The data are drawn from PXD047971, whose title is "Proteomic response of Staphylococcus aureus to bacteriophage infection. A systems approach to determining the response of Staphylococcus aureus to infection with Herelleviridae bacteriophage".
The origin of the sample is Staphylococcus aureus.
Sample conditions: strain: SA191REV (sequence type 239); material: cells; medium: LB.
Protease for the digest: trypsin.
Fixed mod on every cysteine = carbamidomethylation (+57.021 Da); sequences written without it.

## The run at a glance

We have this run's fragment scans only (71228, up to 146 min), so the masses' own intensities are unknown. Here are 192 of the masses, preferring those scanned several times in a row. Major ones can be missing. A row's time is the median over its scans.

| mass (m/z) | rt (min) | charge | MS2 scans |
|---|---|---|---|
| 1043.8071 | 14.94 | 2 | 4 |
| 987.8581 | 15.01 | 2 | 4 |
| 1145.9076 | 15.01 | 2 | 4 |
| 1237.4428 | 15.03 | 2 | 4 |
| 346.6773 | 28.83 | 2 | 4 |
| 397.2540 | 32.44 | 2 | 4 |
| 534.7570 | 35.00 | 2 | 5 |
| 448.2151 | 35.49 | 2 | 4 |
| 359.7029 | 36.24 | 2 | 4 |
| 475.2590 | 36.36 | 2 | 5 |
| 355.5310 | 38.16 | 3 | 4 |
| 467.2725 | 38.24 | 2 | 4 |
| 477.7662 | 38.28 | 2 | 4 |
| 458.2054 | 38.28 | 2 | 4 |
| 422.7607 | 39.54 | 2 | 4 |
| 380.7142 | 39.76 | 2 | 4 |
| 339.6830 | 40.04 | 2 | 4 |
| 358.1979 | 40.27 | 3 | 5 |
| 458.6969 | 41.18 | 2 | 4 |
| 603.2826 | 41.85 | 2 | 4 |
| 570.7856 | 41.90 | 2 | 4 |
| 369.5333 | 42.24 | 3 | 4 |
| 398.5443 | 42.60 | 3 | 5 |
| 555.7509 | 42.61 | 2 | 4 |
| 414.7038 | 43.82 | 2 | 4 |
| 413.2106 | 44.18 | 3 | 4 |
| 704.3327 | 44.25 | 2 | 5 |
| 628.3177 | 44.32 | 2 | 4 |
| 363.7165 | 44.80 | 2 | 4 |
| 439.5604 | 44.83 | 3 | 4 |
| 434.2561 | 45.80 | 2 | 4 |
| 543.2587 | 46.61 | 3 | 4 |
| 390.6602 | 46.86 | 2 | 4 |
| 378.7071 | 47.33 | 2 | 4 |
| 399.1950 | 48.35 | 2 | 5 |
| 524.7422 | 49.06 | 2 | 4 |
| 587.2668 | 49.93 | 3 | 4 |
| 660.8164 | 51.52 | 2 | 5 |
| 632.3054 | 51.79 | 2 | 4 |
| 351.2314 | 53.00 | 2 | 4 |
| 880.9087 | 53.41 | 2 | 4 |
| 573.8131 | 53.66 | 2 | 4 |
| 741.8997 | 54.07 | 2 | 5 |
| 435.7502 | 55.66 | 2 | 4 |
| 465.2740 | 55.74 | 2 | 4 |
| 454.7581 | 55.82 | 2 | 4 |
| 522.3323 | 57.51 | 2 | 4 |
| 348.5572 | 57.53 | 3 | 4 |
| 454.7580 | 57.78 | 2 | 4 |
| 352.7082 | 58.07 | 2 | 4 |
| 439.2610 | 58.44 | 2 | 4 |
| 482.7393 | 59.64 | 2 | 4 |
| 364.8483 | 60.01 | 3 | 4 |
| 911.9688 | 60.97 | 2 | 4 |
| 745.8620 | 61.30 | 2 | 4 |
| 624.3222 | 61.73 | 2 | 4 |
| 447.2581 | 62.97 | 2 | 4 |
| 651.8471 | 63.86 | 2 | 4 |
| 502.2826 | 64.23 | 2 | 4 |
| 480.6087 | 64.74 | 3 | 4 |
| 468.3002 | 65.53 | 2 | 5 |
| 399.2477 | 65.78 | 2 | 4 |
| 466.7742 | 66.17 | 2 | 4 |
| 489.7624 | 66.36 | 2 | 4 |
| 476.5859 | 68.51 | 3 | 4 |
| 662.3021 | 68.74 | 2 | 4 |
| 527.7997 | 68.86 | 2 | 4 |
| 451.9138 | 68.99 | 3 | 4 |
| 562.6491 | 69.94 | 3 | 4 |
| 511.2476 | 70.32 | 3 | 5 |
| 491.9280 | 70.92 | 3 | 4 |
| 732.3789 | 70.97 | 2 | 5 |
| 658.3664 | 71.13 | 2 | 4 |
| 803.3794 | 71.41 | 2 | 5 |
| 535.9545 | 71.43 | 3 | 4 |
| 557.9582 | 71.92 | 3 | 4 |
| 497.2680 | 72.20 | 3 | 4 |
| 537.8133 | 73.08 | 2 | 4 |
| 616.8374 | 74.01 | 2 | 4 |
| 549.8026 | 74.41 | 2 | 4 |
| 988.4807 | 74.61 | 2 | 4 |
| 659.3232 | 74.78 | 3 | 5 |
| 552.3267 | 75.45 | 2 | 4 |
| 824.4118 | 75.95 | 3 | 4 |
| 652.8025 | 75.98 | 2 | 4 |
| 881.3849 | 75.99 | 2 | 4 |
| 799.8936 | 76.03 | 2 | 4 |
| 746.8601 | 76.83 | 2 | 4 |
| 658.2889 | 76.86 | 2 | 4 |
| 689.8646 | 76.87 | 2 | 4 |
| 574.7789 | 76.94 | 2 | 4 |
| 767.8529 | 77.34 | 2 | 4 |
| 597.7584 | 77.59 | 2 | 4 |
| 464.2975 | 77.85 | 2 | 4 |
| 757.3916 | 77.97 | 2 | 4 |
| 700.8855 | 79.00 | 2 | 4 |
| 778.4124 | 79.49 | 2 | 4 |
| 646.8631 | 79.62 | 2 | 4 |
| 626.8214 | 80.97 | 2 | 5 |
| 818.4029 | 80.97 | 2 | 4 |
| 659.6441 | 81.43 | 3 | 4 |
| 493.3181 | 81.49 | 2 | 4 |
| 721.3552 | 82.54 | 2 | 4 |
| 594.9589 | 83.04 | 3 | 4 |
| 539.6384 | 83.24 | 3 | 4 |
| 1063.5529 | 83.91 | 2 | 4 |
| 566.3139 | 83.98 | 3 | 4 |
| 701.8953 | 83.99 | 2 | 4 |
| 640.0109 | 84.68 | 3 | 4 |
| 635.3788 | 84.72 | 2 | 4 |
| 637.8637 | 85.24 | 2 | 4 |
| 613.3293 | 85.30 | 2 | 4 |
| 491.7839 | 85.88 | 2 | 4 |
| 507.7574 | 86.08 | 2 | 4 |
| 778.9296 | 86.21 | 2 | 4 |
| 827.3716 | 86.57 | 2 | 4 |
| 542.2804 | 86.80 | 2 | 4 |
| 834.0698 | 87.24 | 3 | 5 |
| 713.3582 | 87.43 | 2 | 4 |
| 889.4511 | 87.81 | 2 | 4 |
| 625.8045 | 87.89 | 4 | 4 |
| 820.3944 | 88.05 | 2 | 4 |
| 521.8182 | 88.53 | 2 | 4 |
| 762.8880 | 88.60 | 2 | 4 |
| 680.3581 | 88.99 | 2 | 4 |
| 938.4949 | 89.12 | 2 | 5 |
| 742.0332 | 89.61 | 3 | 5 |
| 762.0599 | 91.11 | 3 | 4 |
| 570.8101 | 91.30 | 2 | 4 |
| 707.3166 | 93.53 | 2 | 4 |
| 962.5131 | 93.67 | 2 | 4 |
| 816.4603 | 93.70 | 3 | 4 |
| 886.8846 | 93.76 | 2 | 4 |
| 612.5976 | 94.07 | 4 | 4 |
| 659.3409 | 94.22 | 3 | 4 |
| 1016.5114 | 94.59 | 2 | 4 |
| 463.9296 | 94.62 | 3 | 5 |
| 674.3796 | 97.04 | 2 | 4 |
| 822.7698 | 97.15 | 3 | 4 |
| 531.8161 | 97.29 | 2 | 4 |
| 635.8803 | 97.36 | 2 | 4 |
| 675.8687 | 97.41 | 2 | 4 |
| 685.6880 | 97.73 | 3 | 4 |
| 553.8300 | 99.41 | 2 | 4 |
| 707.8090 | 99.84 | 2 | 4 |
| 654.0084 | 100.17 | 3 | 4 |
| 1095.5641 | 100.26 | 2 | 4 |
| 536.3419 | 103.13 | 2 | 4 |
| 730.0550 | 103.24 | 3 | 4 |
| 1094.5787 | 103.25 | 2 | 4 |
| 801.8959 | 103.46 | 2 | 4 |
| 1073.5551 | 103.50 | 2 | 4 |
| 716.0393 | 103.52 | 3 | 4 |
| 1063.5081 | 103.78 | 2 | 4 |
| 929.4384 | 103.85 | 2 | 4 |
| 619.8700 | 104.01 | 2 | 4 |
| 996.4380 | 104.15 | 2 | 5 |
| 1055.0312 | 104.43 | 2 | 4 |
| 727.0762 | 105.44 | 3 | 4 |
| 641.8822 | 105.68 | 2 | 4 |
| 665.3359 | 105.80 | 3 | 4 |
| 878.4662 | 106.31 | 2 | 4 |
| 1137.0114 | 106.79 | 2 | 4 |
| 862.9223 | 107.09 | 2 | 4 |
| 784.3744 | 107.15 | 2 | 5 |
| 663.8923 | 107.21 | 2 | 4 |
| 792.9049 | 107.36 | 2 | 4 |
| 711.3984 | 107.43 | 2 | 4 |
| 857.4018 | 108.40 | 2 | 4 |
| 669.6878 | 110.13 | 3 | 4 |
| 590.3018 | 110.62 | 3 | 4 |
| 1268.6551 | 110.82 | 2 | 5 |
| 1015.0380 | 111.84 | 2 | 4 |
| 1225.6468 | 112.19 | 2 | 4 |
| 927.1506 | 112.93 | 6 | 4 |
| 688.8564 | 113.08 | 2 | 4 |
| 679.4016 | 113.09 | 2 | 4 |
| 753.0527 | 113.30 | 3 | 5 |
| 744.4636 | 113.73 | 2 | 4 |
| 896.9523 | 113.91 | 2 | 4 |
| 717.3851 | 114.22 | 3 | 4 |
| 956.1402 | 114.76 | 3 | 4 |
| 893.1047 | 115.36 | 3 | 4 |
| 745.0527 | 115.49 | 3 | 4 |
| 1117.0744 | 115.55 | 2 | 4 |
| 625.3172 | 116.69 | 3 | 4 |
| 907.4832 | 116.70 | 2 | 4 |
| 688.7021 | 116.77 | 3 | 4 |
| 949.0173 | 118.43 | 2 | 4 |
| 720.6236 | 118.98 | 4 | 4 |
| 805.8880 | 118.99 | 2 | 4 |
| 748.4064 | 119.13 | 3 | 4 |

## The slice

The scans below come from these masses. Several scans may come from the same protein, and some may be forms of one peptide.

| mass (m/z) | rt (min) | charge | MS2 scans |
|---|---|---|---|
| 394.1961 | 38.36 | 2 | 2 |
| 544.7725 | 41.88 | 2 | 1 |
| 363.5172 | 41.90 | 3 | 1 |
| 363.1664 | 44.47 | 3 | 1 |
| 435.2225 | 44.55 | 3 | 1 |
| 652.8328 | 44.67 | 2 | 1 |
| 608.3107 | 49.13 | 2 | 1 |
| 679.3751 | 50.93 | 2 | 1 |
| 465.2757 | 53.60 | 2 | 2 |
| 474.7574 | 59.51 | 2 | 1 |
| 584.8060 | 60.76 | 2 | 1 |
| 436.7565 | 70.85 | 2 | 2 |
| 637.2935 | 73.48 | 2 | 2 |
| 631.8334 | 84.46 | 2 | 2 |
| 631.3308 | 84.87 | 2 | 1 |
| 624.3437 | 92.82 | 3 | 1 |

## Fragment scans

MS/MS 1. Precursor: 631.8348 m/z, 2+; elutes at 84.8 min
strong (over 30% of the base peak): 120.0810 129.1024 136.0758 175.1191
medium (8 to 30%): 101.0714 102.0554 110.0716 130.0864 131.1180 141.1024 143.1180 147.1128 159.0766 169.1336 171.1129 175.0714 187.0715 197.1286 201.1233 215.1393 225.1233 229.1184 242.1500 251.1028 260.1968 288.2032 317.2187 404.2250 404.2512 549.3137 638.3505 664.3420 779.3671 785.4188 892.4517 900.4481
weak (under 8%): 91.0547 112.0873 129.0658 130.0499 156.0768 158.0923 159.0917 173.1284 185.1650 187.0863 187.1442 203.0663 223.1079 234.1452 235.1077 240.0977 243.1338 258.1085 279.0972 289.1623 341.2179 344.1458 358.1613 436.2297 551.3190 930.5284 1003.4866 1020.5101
Suggested sequence: LQQLDDLFGGR isolated at M+1
Posterior probability: 99%
Protein: Alanine dehydrogenase 2 (ald2, Q931P7)
Peak identities: 175.12 = y1; 289.16 = y3; 436.23 = y4; 549.31 = y5; 664.34 = y6; 779.37 = y7; 892.45 = y8; 1020.51 = y9; 242.15 = b2; 158.09 = y1-NH3; 1003.49 = y9-NH3; 225.12 = b2-NH3; 344.15 = internal LDD; 101.07 = imm. Q; 112.09 = imm. R-NH3; 120.08 = imm. F

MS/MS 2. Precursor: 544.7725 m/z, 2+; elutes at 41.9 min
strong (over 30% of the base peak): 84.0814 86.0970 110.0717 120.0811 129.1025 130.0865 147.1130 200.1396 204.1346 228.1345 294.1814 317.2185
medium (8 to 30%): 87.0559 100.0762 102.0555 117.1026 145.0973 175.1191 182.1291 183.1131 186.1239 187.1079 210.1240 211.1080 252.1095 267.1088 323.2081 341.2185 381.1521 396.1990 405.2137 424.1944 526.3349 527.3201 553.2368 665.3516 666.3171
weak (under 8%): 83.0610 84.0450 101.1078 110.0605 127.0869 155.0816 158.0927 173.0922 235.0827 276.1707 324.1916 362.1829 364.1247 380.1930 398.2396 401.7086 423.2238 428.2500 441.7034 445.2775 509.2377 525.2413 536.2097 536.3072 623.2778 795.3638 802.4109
Suggested sequence: ATNHEIEFK
Posterior probability: 99%
Protein: Adenylate cyclase (TMSFP482_08930, A0A5S9I3R0)
Peak identities: 147.11 = y1; 294.18 = y2; 423.22 = y3; 536.31 = y4; 665.35 = y5; 802.41 = y6; 401.71 = y6++; 173.09 = b2; 424.19 = b4; 553.24 = b5; 666.32 = b6; 795.36 = b7; 129.10 = y1-H2O; 130.09 = y1-NH3; 276.17 = y2-H2O; 405.21 = y3-H2O; 155.08 = b2-H2O; 536.21 = b5-NH3; 145.10 = a2; 396.20 = a4; 525.24 = a5; 362.18 = internal HEI-H2O; 380.19 = internal HEI; 381.15 = internal NHE; 509.24 = internal HEIE; 84.05 = imm. E-H2O; 84.08 = imm. K-NH3; 86.10 = imm. L/I; 87.06 = imm. N; 101.11 = imm. K; 102.06 = imm. E; 110.07 = imm. H; 120.08 = imm. F

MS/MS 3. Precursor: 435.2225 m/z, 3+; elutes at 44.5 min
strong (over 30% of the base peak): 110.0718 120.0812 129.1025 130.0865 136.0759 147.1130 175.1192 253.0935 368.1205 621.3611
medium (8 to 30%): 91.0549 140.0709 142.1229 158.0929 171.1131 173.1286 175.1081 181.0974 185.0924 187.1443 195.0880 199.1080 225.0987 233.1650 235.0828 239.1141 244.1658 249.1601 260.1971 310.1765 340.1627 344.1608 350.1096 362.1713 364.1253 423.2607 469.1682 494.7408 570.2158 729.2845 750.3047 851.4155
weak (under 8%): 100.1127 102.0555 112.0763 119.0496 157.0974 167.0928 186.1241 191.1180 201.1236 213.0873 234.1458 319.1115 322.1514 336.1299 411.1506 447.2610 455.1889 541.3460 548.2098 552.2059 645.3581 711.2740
Suggested sequence: ITTHDDPTYIK
Posterior probability: 99%
Protein: Alanine dehydrogenase 2 (ald2, Q931P7)
Peak identities: 147.11 = y1; 260.20 = y2; 423.26 = y3; 621.36 = y5; 851.42 = y7; 494.74 = y8++; 129.10 = y1-H2O; 130.09 = y1-NH3; 187.14 = a2; 171.11 = internal PT-CO; 181.10 = internal PT-H2O; 185.09 = internal DP-CO; 199.11 = internal PT; 213.09 = internal DP; 225.10 = internal HD-CO; 239.11 = internal TH; 253.09 = internal HD; 322.15 = internal TTH-H2O; 340.16 = internal TTH; 344.16 = internal PTY-H2O; 362.17 = internal PTY; 368.12 = internal HDD; 455.19 = internal TTHD; 469.17 = internal THDD; 110.07 = imm. H; 136.08 = imm. Y

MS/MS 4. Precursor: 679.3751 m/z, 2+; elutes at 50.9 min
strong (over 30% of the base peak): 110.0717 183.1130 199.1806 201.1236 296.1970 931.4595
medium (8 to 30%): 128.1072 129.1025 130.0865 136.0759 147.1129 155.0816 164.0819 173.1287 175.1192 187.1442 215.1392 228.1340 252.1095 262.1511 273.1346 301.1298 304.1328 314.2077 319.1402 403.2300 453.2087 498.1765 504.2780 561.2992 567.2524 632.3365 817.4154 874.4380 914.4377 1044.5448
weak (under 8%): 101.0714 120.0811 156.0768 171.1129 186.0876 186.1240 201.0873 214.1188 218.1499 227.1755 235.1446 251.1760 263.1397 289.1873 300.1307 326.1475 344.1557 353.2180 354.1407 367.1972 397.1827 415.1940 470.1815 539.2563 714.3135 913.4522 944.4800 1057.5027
Suggested sequence: VTIIGGGQAGTNAAK
Posterior probability: 99%
Protein: Alanine dehydrogenase 2 (ald2, Q931P7)
Peak identities: 147.11 = y1; 218.15 = y2; 289.19 = y3; 403.23 = y4; 504.28 = y5; 561.30 = y6; 632.34 = y7; 817.42 = y9; 874.44 = y10; 931.46 = y11; 1044.54 = y12; 201.12 = b2; 314.21 = b3; 129.10 = y1-H2O; 130.09 = y1-NH3; 913.45 = y11-H2O; 914.44 = y11-NH3; 183.11 = b2-H2O; 296.20 = b3-H2O; 173.13 = a2; 171.11 = internal IG; 186.09 = internal GQ; 187.14 = internal TI-CO; 199.18 = internal II-CO; 215.14 = internal TI; 227.18 = internal II; 228.13 = internal IGG; 300.13 = internal GGGQ; 344.16 = internal AGTN; 101.07 = imm. Q

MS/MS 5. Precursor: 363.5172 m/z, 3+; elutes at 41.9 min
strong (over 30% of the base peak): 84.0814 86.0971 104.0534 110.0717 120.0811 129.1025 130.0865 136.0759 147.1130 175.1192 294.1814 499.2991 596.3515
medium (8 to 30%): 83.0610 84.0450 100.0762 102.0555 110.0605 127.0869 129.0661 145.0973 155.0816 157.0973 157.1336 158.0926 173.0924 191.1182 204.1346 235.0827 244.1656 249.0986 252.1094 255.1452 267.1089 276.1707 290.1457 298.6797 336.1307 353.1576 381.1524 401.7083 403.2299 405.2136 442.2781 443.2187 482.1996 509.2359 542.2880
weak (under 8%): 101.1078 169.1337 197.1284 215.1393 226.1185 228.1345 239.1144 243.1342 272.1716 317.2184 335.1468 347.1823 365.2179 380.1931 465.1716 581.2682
The same neutral mass as scan 2, in a different charge state and at about the same time. Shared peaks include scan 2's b2, y1, y2 and y6++.
Suggested sequence: ATNHEIEFK
Posterior probability: 98%
Protein: Adenylate cyclase (TMSFP482_08930, A0A5S9I3R0)
Peak identities: 147.11 = y1; 294.18 = y2; 401.71 = y6++; 173.09 = b2; 129.10 = y1-H2O; 130.09 = y1-NH3; 276.17 = y2-H2O; 405.21 = y3-H2O; 155.08 = b2-H2O; 145.10 = a2; 335.15 = internal TNH-H2O; 353.16 = internal TNH; 380.19 = internal HEI; 381.15 = internal NHE; 482.20 = internal TNHE; 509.24 = internal HEIE; 84.05 = imm. E-H2O; 84.08 = imm. K-NH3; 86.10 = imm. L/I; 101.11 = imm. K; 102.06 = imm. E; 110.07 = imm. H; 120.08 = imm. F

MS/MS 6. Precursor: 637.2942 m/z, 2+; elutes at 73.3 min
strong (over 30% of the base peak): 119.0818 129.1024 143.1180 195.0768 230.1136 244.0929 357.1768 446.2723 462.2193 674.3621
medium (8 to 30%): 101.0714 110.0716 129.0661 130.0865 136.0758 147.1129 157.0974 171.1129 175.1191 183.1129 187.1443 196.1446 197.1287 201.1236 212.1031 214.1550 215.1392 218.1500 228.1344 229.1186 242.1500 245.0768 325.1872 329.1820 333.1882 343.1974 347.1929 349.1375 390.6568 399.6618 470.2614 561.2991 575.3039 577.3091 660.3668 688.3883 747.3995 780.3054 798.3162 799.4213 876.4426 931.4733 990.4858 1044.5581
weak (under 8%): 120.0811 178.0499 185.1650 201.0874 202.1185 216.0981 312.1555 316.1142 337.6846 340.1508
Suggested sequence: GVAEAFEMEYK
Posterior probability: 25%
Also possible: something unlisted, 75%
Protein: Alanine dehydrogenase 2 (ald2, Q931P7), if the peptide is right
Peak identities: 147.11 = y1; 157.10 = b2; 228.13 = b3; 357.18 = b4; 130.09 = y1-NH3; 129.10 = a2; 329.18 = a4; 120.08 = imm. F; 136.08 = imm. Y
Another precursor seems to contribute: TQIDQIIDEAK, charge 2, m/z 637.34; its peaks: 218.15 = y2; 230.11 = b2; 343.20 = b3; 347.19 = y3; 462.22 = y4; 575.30 = y5; 688.39 = y6; 931.47 = y8; 1044.56 = y9

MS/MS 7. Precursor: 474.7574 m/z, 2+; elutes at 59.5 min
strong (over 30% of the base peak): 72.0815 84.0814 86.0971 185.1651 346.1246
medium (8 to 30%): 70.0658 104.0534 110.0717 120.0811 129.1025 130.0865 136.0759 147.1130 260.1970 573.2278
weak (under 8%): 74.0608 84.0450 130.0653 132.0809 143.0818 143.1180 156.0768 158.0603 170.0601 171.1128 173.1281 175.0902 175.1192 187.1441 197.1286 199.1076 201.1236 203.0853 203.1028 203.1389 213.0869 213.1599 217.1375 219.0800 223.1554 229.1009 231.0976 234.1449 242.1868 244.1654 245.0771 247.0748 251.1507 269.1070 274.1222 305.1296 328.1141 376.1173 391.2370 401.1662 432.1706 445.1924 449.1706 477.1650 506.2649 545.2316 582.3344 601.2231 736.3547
Suggested sequence: LVTEDMIK
Posterior probability: 99%
Protein: Alanine dehydrogenase 2 (ald2, Q931P7)
Peak identities: 147.11 = y1; 260.20 = y2; 391.24 = y3; 506.26 = y4; 736.35 = y6; 213.16 = b2; 129.10 = y1-H2O; 130.09 = y1-NH3; 242.19 = y2-H2O; 185.17 = a2; 173.13 = internal VT-CO; 201.12 = internal VT; 203.10 = internal TE-CO; 213.09 = internal TE-H2O; 219.08 = internal DM-CO; 231.10 = internal TE; 245.08 = internal ED; 247.07 = internal DM; 328.11 = internal TED-H2O; 346.12 = internal TED; 376.12 = internal EDM; 445.19 = internal VTED; 477.17 = internal TEDM; 72.08 = imm. V; 74.06 = imm. T; 84.05 = imm. E-H2O; 84.08 = imm. K-NH3; 86.10 = imm. L/I; 104.05 = imm. M

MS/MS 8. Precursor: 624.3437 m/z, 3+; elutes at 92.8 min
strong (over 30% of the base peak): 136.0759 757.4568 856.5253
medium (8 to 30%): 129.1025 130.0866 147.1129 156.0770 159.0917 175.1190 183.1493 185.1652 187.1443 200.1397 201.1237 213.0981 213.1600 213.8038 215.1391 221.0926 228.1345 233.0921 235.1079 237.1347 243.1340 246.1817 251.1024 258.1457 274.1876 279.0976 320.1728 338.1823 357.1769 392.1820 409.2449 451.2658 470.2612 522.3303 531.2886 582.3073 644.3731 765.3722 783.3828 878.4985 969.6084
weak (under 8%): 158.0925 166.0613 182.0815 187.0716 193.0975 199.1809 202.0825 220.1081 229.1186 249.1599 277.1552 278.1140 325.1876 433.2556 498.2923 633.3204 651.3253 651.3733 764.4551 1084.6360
Suggested sequence: VHTIMSNPLNIELYVK
Posterior probability: 99%
Protein: Alanine dehydrogenase 2 (ald2, Q931P7)
Peak identities: 147.11 = y1; 246.18 = y2; 409.24 = y3; 522.33 = y4; 651.37 = y5; 764.46 = y6; 878.50 = y7; 237.13 = b2; 338.18 = b3; 451.27 = b4; 582.31 = b5; 783.38 = b7; 129.10 = y1-H2O; 130.09 = y1-NH3; 320.17 = b3-H2O; 433.26 = b4-H2O; 651.33 = b6-H2O; 765.37 = b7-H2O; 325.19 = internal NPL; 357.18 = internal NIE; 470.26 = internal LNIE; 136.08 = imm. Y

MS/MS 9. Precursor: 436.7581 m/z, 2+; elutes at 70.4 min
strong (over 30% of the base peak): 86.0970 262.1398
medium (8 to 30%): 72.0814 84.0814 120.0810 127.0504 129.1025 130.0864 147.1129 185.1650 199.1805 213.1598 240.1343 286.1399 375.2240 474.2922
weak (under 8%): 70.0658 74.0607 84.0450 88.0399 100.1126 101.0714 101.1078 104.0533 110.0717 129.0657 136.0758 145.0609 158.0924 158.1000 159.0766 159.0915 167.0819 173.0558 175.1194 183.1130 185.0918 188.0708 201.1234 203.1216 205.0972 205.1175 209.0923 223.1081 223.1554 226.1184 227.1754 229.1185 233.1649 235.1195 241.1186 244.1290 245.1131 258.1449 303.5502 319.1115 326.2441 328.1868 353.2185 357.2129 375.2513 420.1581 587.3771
Suggested sequence: GDLLVLDK
Posterior probability: 99%
Protein: Adenylate cyclase (TMSFP482_08930, A0A5S9I3R0)
Peak identities: 147.11 = y1; 262.14 = y2; 375.22 = y3; 474.29 = y4; 587.38 = y5; 173.06 = b2; 286.14 = b3; 129.10 = y1-H2O; 130.09 = y1-NH3; 244.13 = y2-H2O; 245.11 = y2-NH3; 357.21 = y3-H2O; 145.06 = a2; 258.14 = a3; 185.17 = internal LV-CO; 199.18 = internal LL-CO; 201.12 = internal DL-CO; 213.16 = internal LV; 227.18 = internal LL; 229.12 = internal DL; 326.24 = internal LLV; 328.19 = internal VLD; 72.08 = imm. V; 84.08 = imm. K-NH3; 86.10 = imm. L/I; 88.04 = imm. D; 101.11 = imm. K

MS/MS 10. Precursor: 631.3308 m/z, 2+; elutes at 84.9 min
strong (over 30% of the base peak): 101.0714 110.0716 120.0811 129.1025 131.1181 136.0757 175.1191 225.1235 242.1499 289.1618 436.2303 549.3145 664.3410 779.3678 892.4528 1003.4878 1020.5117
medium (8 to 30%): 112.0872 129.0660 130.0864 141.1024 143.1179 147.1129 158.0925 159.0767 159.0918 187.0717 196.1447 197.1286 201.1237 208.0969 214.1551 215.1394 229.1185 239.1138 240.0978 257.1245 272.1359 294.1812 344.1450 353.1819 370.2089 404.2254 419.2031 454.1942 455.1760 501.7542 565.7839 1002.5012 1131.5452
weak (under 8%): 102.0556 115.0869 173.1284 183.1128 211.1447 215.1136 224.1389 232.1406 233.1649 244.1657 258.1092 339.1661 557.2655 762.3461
Suggested sequence: LQQLDDLFGGR
Posterior probability: 99%
Protein: Alanine dehydrogenase 2 (ald2, Q931P7)
Peak identities: 175.12 = y1; 232.14 = y2; 289.16 = y3; 436.23 = y4; 549.31 = y5; 664.34 = y6; 779.37 = y7; 892.45 = y8; 1020.51 = y9; 242.15 = b2; 370.21 = b3; 158.09 = y1-NH3; 215.11 = y2-NH3; 272.14 = y3-NH3; 419.20 = y4-NH3; 762.35 = y7-NH3; 1002.50 = y9-H2O; 1003.49 = y9-NH3; 501.75 = y9-H2O++; 1131.55 = y10-NH3; 565.78 = y10-H2O++; 224.14 = b2-H2O; 225.12 = b2-NH3; 353.18 = b3-NH3; 214.16 = a2; 201.12 = internal LD-CO; 229.12 = internal LD; 257.12 = internal QQ; 344.15 = internal LDD; 101.07 = imm. Q; 112.09 = imm. R-NH3; 120.08 = imm. F

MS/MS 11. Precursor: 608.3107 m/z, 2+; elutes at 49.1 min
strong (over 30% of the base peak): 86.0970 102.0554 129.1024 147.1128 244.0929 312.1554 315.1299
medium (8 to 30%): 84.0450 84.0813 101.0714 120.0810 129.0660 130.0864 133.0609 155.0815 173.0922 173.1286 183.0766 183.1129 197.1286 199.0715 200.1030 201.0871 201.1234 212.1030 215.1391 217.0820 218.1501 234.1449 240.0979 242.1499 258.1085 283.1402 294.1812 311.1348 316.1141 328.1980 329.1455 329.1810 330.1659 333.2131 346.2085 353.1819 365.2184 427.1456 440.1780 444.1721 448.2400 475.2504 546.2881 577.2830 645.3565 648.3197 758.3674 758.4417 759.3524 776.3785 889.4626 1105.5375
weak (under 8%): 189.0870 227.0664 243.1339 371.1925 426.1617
Suggested sequence: EAGAEIVAEQAK
Posterior probability: 90%
Protein: Alanine dehydrogenase 2 (ald2, Q931P7)
Peak identities: 147.11 = y1; 218.15 = y2; 346.21 = y3; 475.25 = y4; 546.29 = y5; 645.36 = y6; 758.44 = y7; 201.09 = b2; 258.11 = b3; 329.15 = b4; 129.10 = y1-H2O; 130.09 = y1-NH3; 201.12 = y2-NH3; 328.20 = y3-H2O; 329.18 = y3-NH3; 183.08 = b2-H2O; 240.10 = b3-H2O; 311.13 = b4-H2O; 440.18 = b5-H2O; 102.06 = a1; 173.09 = a2; 200.10 = internal AGA; 371.19 = internal GAEI; 84.05 = imm. E-H2O; 84.08 = imm. K-NH3; 86.10 = imm. L/I; 101.07 = imm. Q

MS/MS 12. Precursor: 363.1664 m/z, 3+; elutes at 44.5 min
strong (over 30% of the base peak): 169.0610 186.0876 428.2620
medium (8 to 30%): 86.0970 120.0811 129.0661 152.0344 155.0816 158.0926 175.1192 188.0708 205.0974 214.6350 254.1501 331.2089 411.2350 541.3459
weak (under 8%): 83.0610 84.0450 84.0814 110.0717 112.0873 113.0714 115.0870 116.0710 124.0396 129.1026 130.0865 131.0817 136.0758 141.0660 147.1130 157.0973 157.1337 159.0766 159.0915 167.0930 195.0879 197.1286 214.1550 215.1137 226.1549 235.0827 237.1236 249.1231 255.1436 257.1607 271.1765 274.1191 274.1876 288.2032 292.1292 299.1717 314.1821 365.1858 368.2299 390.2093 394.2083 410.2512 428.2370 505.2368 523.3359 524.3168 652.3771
Suggested sequence: no reliable match

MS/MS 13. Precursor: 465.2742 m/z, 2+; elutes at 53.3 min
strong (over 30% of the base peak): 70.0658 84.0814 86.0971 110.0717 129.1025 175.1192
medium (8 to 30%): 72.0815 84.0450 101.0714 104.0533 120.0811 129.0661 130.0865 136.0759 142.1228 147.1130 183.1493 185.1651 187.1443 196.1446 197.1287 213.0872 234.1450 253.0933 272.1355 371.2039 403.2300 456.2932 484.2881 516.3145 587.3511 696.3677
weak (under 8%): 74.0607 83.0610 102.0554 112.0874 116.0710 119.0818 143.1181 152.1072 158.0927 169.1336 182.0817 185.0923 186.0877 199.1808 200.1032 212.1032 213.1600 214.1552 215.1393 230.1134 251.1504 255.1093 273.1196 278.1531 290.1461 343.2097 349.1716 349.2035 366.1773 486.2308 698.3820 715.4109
Suggested sequence: LTQALIDR
Posterior probability: 99%
Protein: Alanine dehydrogenase 2 (ald2, Q931P7)
Peak identities: 175.12 = y1; 290.15 = y2; 403.23 = y3; 516.31 = y4; 587.35 = y5; 715.41 = y6; 215.14 = b2; 158.09 = y1-NH3; 272.14 = y2-H2O; 273.12 = y2-NH3; 698.38 = y6-NH3; 349.20 = y6-H2O++; 197.13 = b2-H2O; 187.14 = a2; 74.06 = imm. T; 84.05 = imm. Q-NH3; 86.10 = imm. L/I; 101.07 = imm. Q; 112.09 = imm. R-NH3

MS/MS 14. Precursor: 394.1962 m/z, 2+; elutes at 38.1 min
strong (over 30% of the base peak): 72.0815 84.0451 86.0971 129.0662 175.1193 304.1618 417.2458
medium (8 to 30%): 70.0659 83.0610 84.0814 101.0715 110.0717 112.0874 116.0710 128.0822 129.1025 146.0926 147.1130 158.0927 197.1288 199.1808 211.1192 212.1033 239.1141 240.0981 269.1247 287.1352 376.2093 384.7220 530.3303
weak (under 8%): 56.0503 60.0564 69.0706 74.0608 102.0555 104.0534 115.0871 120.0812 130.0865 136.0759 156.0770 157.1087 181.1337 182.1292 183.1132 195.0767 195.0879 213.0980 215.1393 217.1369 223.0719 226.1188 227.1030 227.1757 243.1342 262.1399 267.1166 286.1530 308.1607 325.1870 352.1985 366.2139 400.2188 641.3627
Suggested sequence: not identified

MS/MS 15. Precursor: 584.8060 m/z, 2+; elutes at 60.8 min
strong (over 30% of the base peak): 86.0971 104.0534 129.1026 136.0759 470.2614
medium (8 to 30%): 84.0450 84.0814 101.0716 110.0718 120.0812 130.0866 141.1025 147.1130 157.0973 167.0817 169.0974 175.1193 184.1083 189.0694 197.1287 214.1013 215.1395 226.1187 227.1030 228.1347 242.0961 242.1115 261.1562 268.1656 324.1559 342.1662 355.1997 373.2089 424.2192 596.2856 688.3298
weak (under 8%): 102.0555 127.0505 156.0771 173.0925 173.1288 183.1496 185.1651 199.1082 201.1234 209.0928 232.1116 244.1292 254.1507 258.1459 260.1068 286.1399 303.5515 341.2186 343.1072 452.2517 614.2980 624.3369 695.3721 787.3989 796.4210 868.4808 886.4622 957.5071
Suggested sequence: QMITASIYNK
Posterior probability: 99%
Protein: Adenylate cyclase (TMSFP482_08930, A0A5S9I3R0)
Peak identities: 147.11 = y1; 261.16 = y2; 424.22 = y3; 624.34 = y5; 695.37 = y6; 796.42 = y7; 260.11 = b2; 129.10 = y1-H2O; 130.09 = y1-NH3; 244.13 = y2-NH3; 242.10 = b2-H2O; 614.30 = b6-H2O; 101.07 = a1; 232.11 = a2; 373.21 = internal ITAS; 84.05 = imm. Q-NH3; 84.08 = imm. K-NH3; 86.10 = imm. L/I; 104.05 = imm. M; 136.08 = imm. Y

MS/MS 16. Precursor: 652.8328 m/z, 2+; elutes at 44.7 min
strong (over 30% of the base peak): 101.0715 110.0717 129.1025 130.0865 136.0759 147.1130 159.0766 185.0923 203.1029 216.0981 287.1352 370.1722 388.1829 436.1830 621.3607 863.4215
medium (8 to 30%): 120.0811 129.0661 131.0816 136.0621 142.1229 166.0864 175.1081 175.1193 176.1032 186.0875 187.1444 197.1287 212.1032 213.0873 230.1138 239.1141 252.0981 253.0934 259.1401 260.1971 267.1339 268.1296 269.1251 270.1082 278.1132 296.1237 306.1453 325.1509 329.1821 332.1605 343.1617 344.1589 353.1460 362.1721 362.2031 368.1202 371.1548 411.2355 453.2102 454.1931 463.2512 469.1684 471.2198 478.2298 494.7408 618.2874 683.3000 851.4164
Suggested sequence: ITTHDDPTYIK isolated at M+1
Posterior probability: 99%
Protein: Alanine dehydrogenase 2 (ald2, Q931P7)
Peak identities: 147.11 = y1; 260.20 = y2; 621.36 = y5; 851.42 = y7; 494.74 = y8++; 683.30 = b6; 129.10 = y1-H2O; 130.09 = y1-NH3; 197.13 = b2-H2O; 187.14 = a2; 344.16 = internal PTY-H2O; 362.17 = internal PTY; 368.12 = internal HDD; 469.17 = internal THDD; 110.07 = imm. H; 136.08 = imm. Y

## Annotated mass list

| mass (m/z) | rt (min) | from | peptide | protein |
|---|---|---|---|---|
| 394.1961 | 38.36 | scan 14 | no label | - |
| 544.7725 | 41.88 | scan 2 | ATNHEIEFK | Adenylate cyclase (A0A5S9I3R0) |
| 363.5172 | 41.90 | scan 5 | ATNHEIEFK | Adenylate cyclase (A0A5S9I3R0) |
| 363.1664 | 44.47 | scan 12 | no label | - |
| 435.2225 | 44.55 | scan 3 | ITTHDDPTYIK | ald2 |
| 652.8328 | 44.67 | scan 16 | ITTHDDPTYIK isolated at M+1 | ald2 |
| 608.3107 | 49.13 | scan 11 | EAGAEIVAEQAK | ald2 |
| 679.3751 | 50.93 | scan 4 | VTIIGGGQAGTNAAK | ald2 |
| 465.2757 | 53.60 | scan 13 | LTQALIDR | ald2 |
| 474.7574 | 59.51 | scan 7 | LVTEDMIK | ald2 |
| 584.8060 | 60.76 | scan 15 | QMITASIYNK | Adenylate cyclase (A0A5S9I3R0) |
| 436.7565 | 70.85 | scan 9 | GDLLVLDK | Adenylate cyclase (A0A5S9I3R0) |
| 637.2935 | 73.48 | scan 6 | GVAEAFEMEYK (only a guess) | ald2, if the peptide is right |
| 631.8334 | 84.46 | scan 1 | LQQLDDLFGGR isolated at M+1 | ald2 |
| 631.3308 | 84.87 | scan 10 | LQQLDDLFGGR | ald2 |
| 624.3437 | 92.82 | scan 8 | VHTIMSNPLNIELYVK | ald2 |

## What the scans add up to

- Scans 1, 3, 4, 7, 8, 10, 11, 13 and 16: 7 peptides of Alanine dehydrogenase 2 (ald2, Q931P7). These scans cover residues 52-63, 102-109, 170-184, 203-229, 248-255 and 280-290 of its 372 residues. Scan 6 may belong here too.
- Scans 2, 5, 9 and 15: 3 peptides of Adenylate cyclase (TMSFP482_08930, A0A5S9I3R0). These scans cover residues 2-20 and 132-139 of its 197 residues.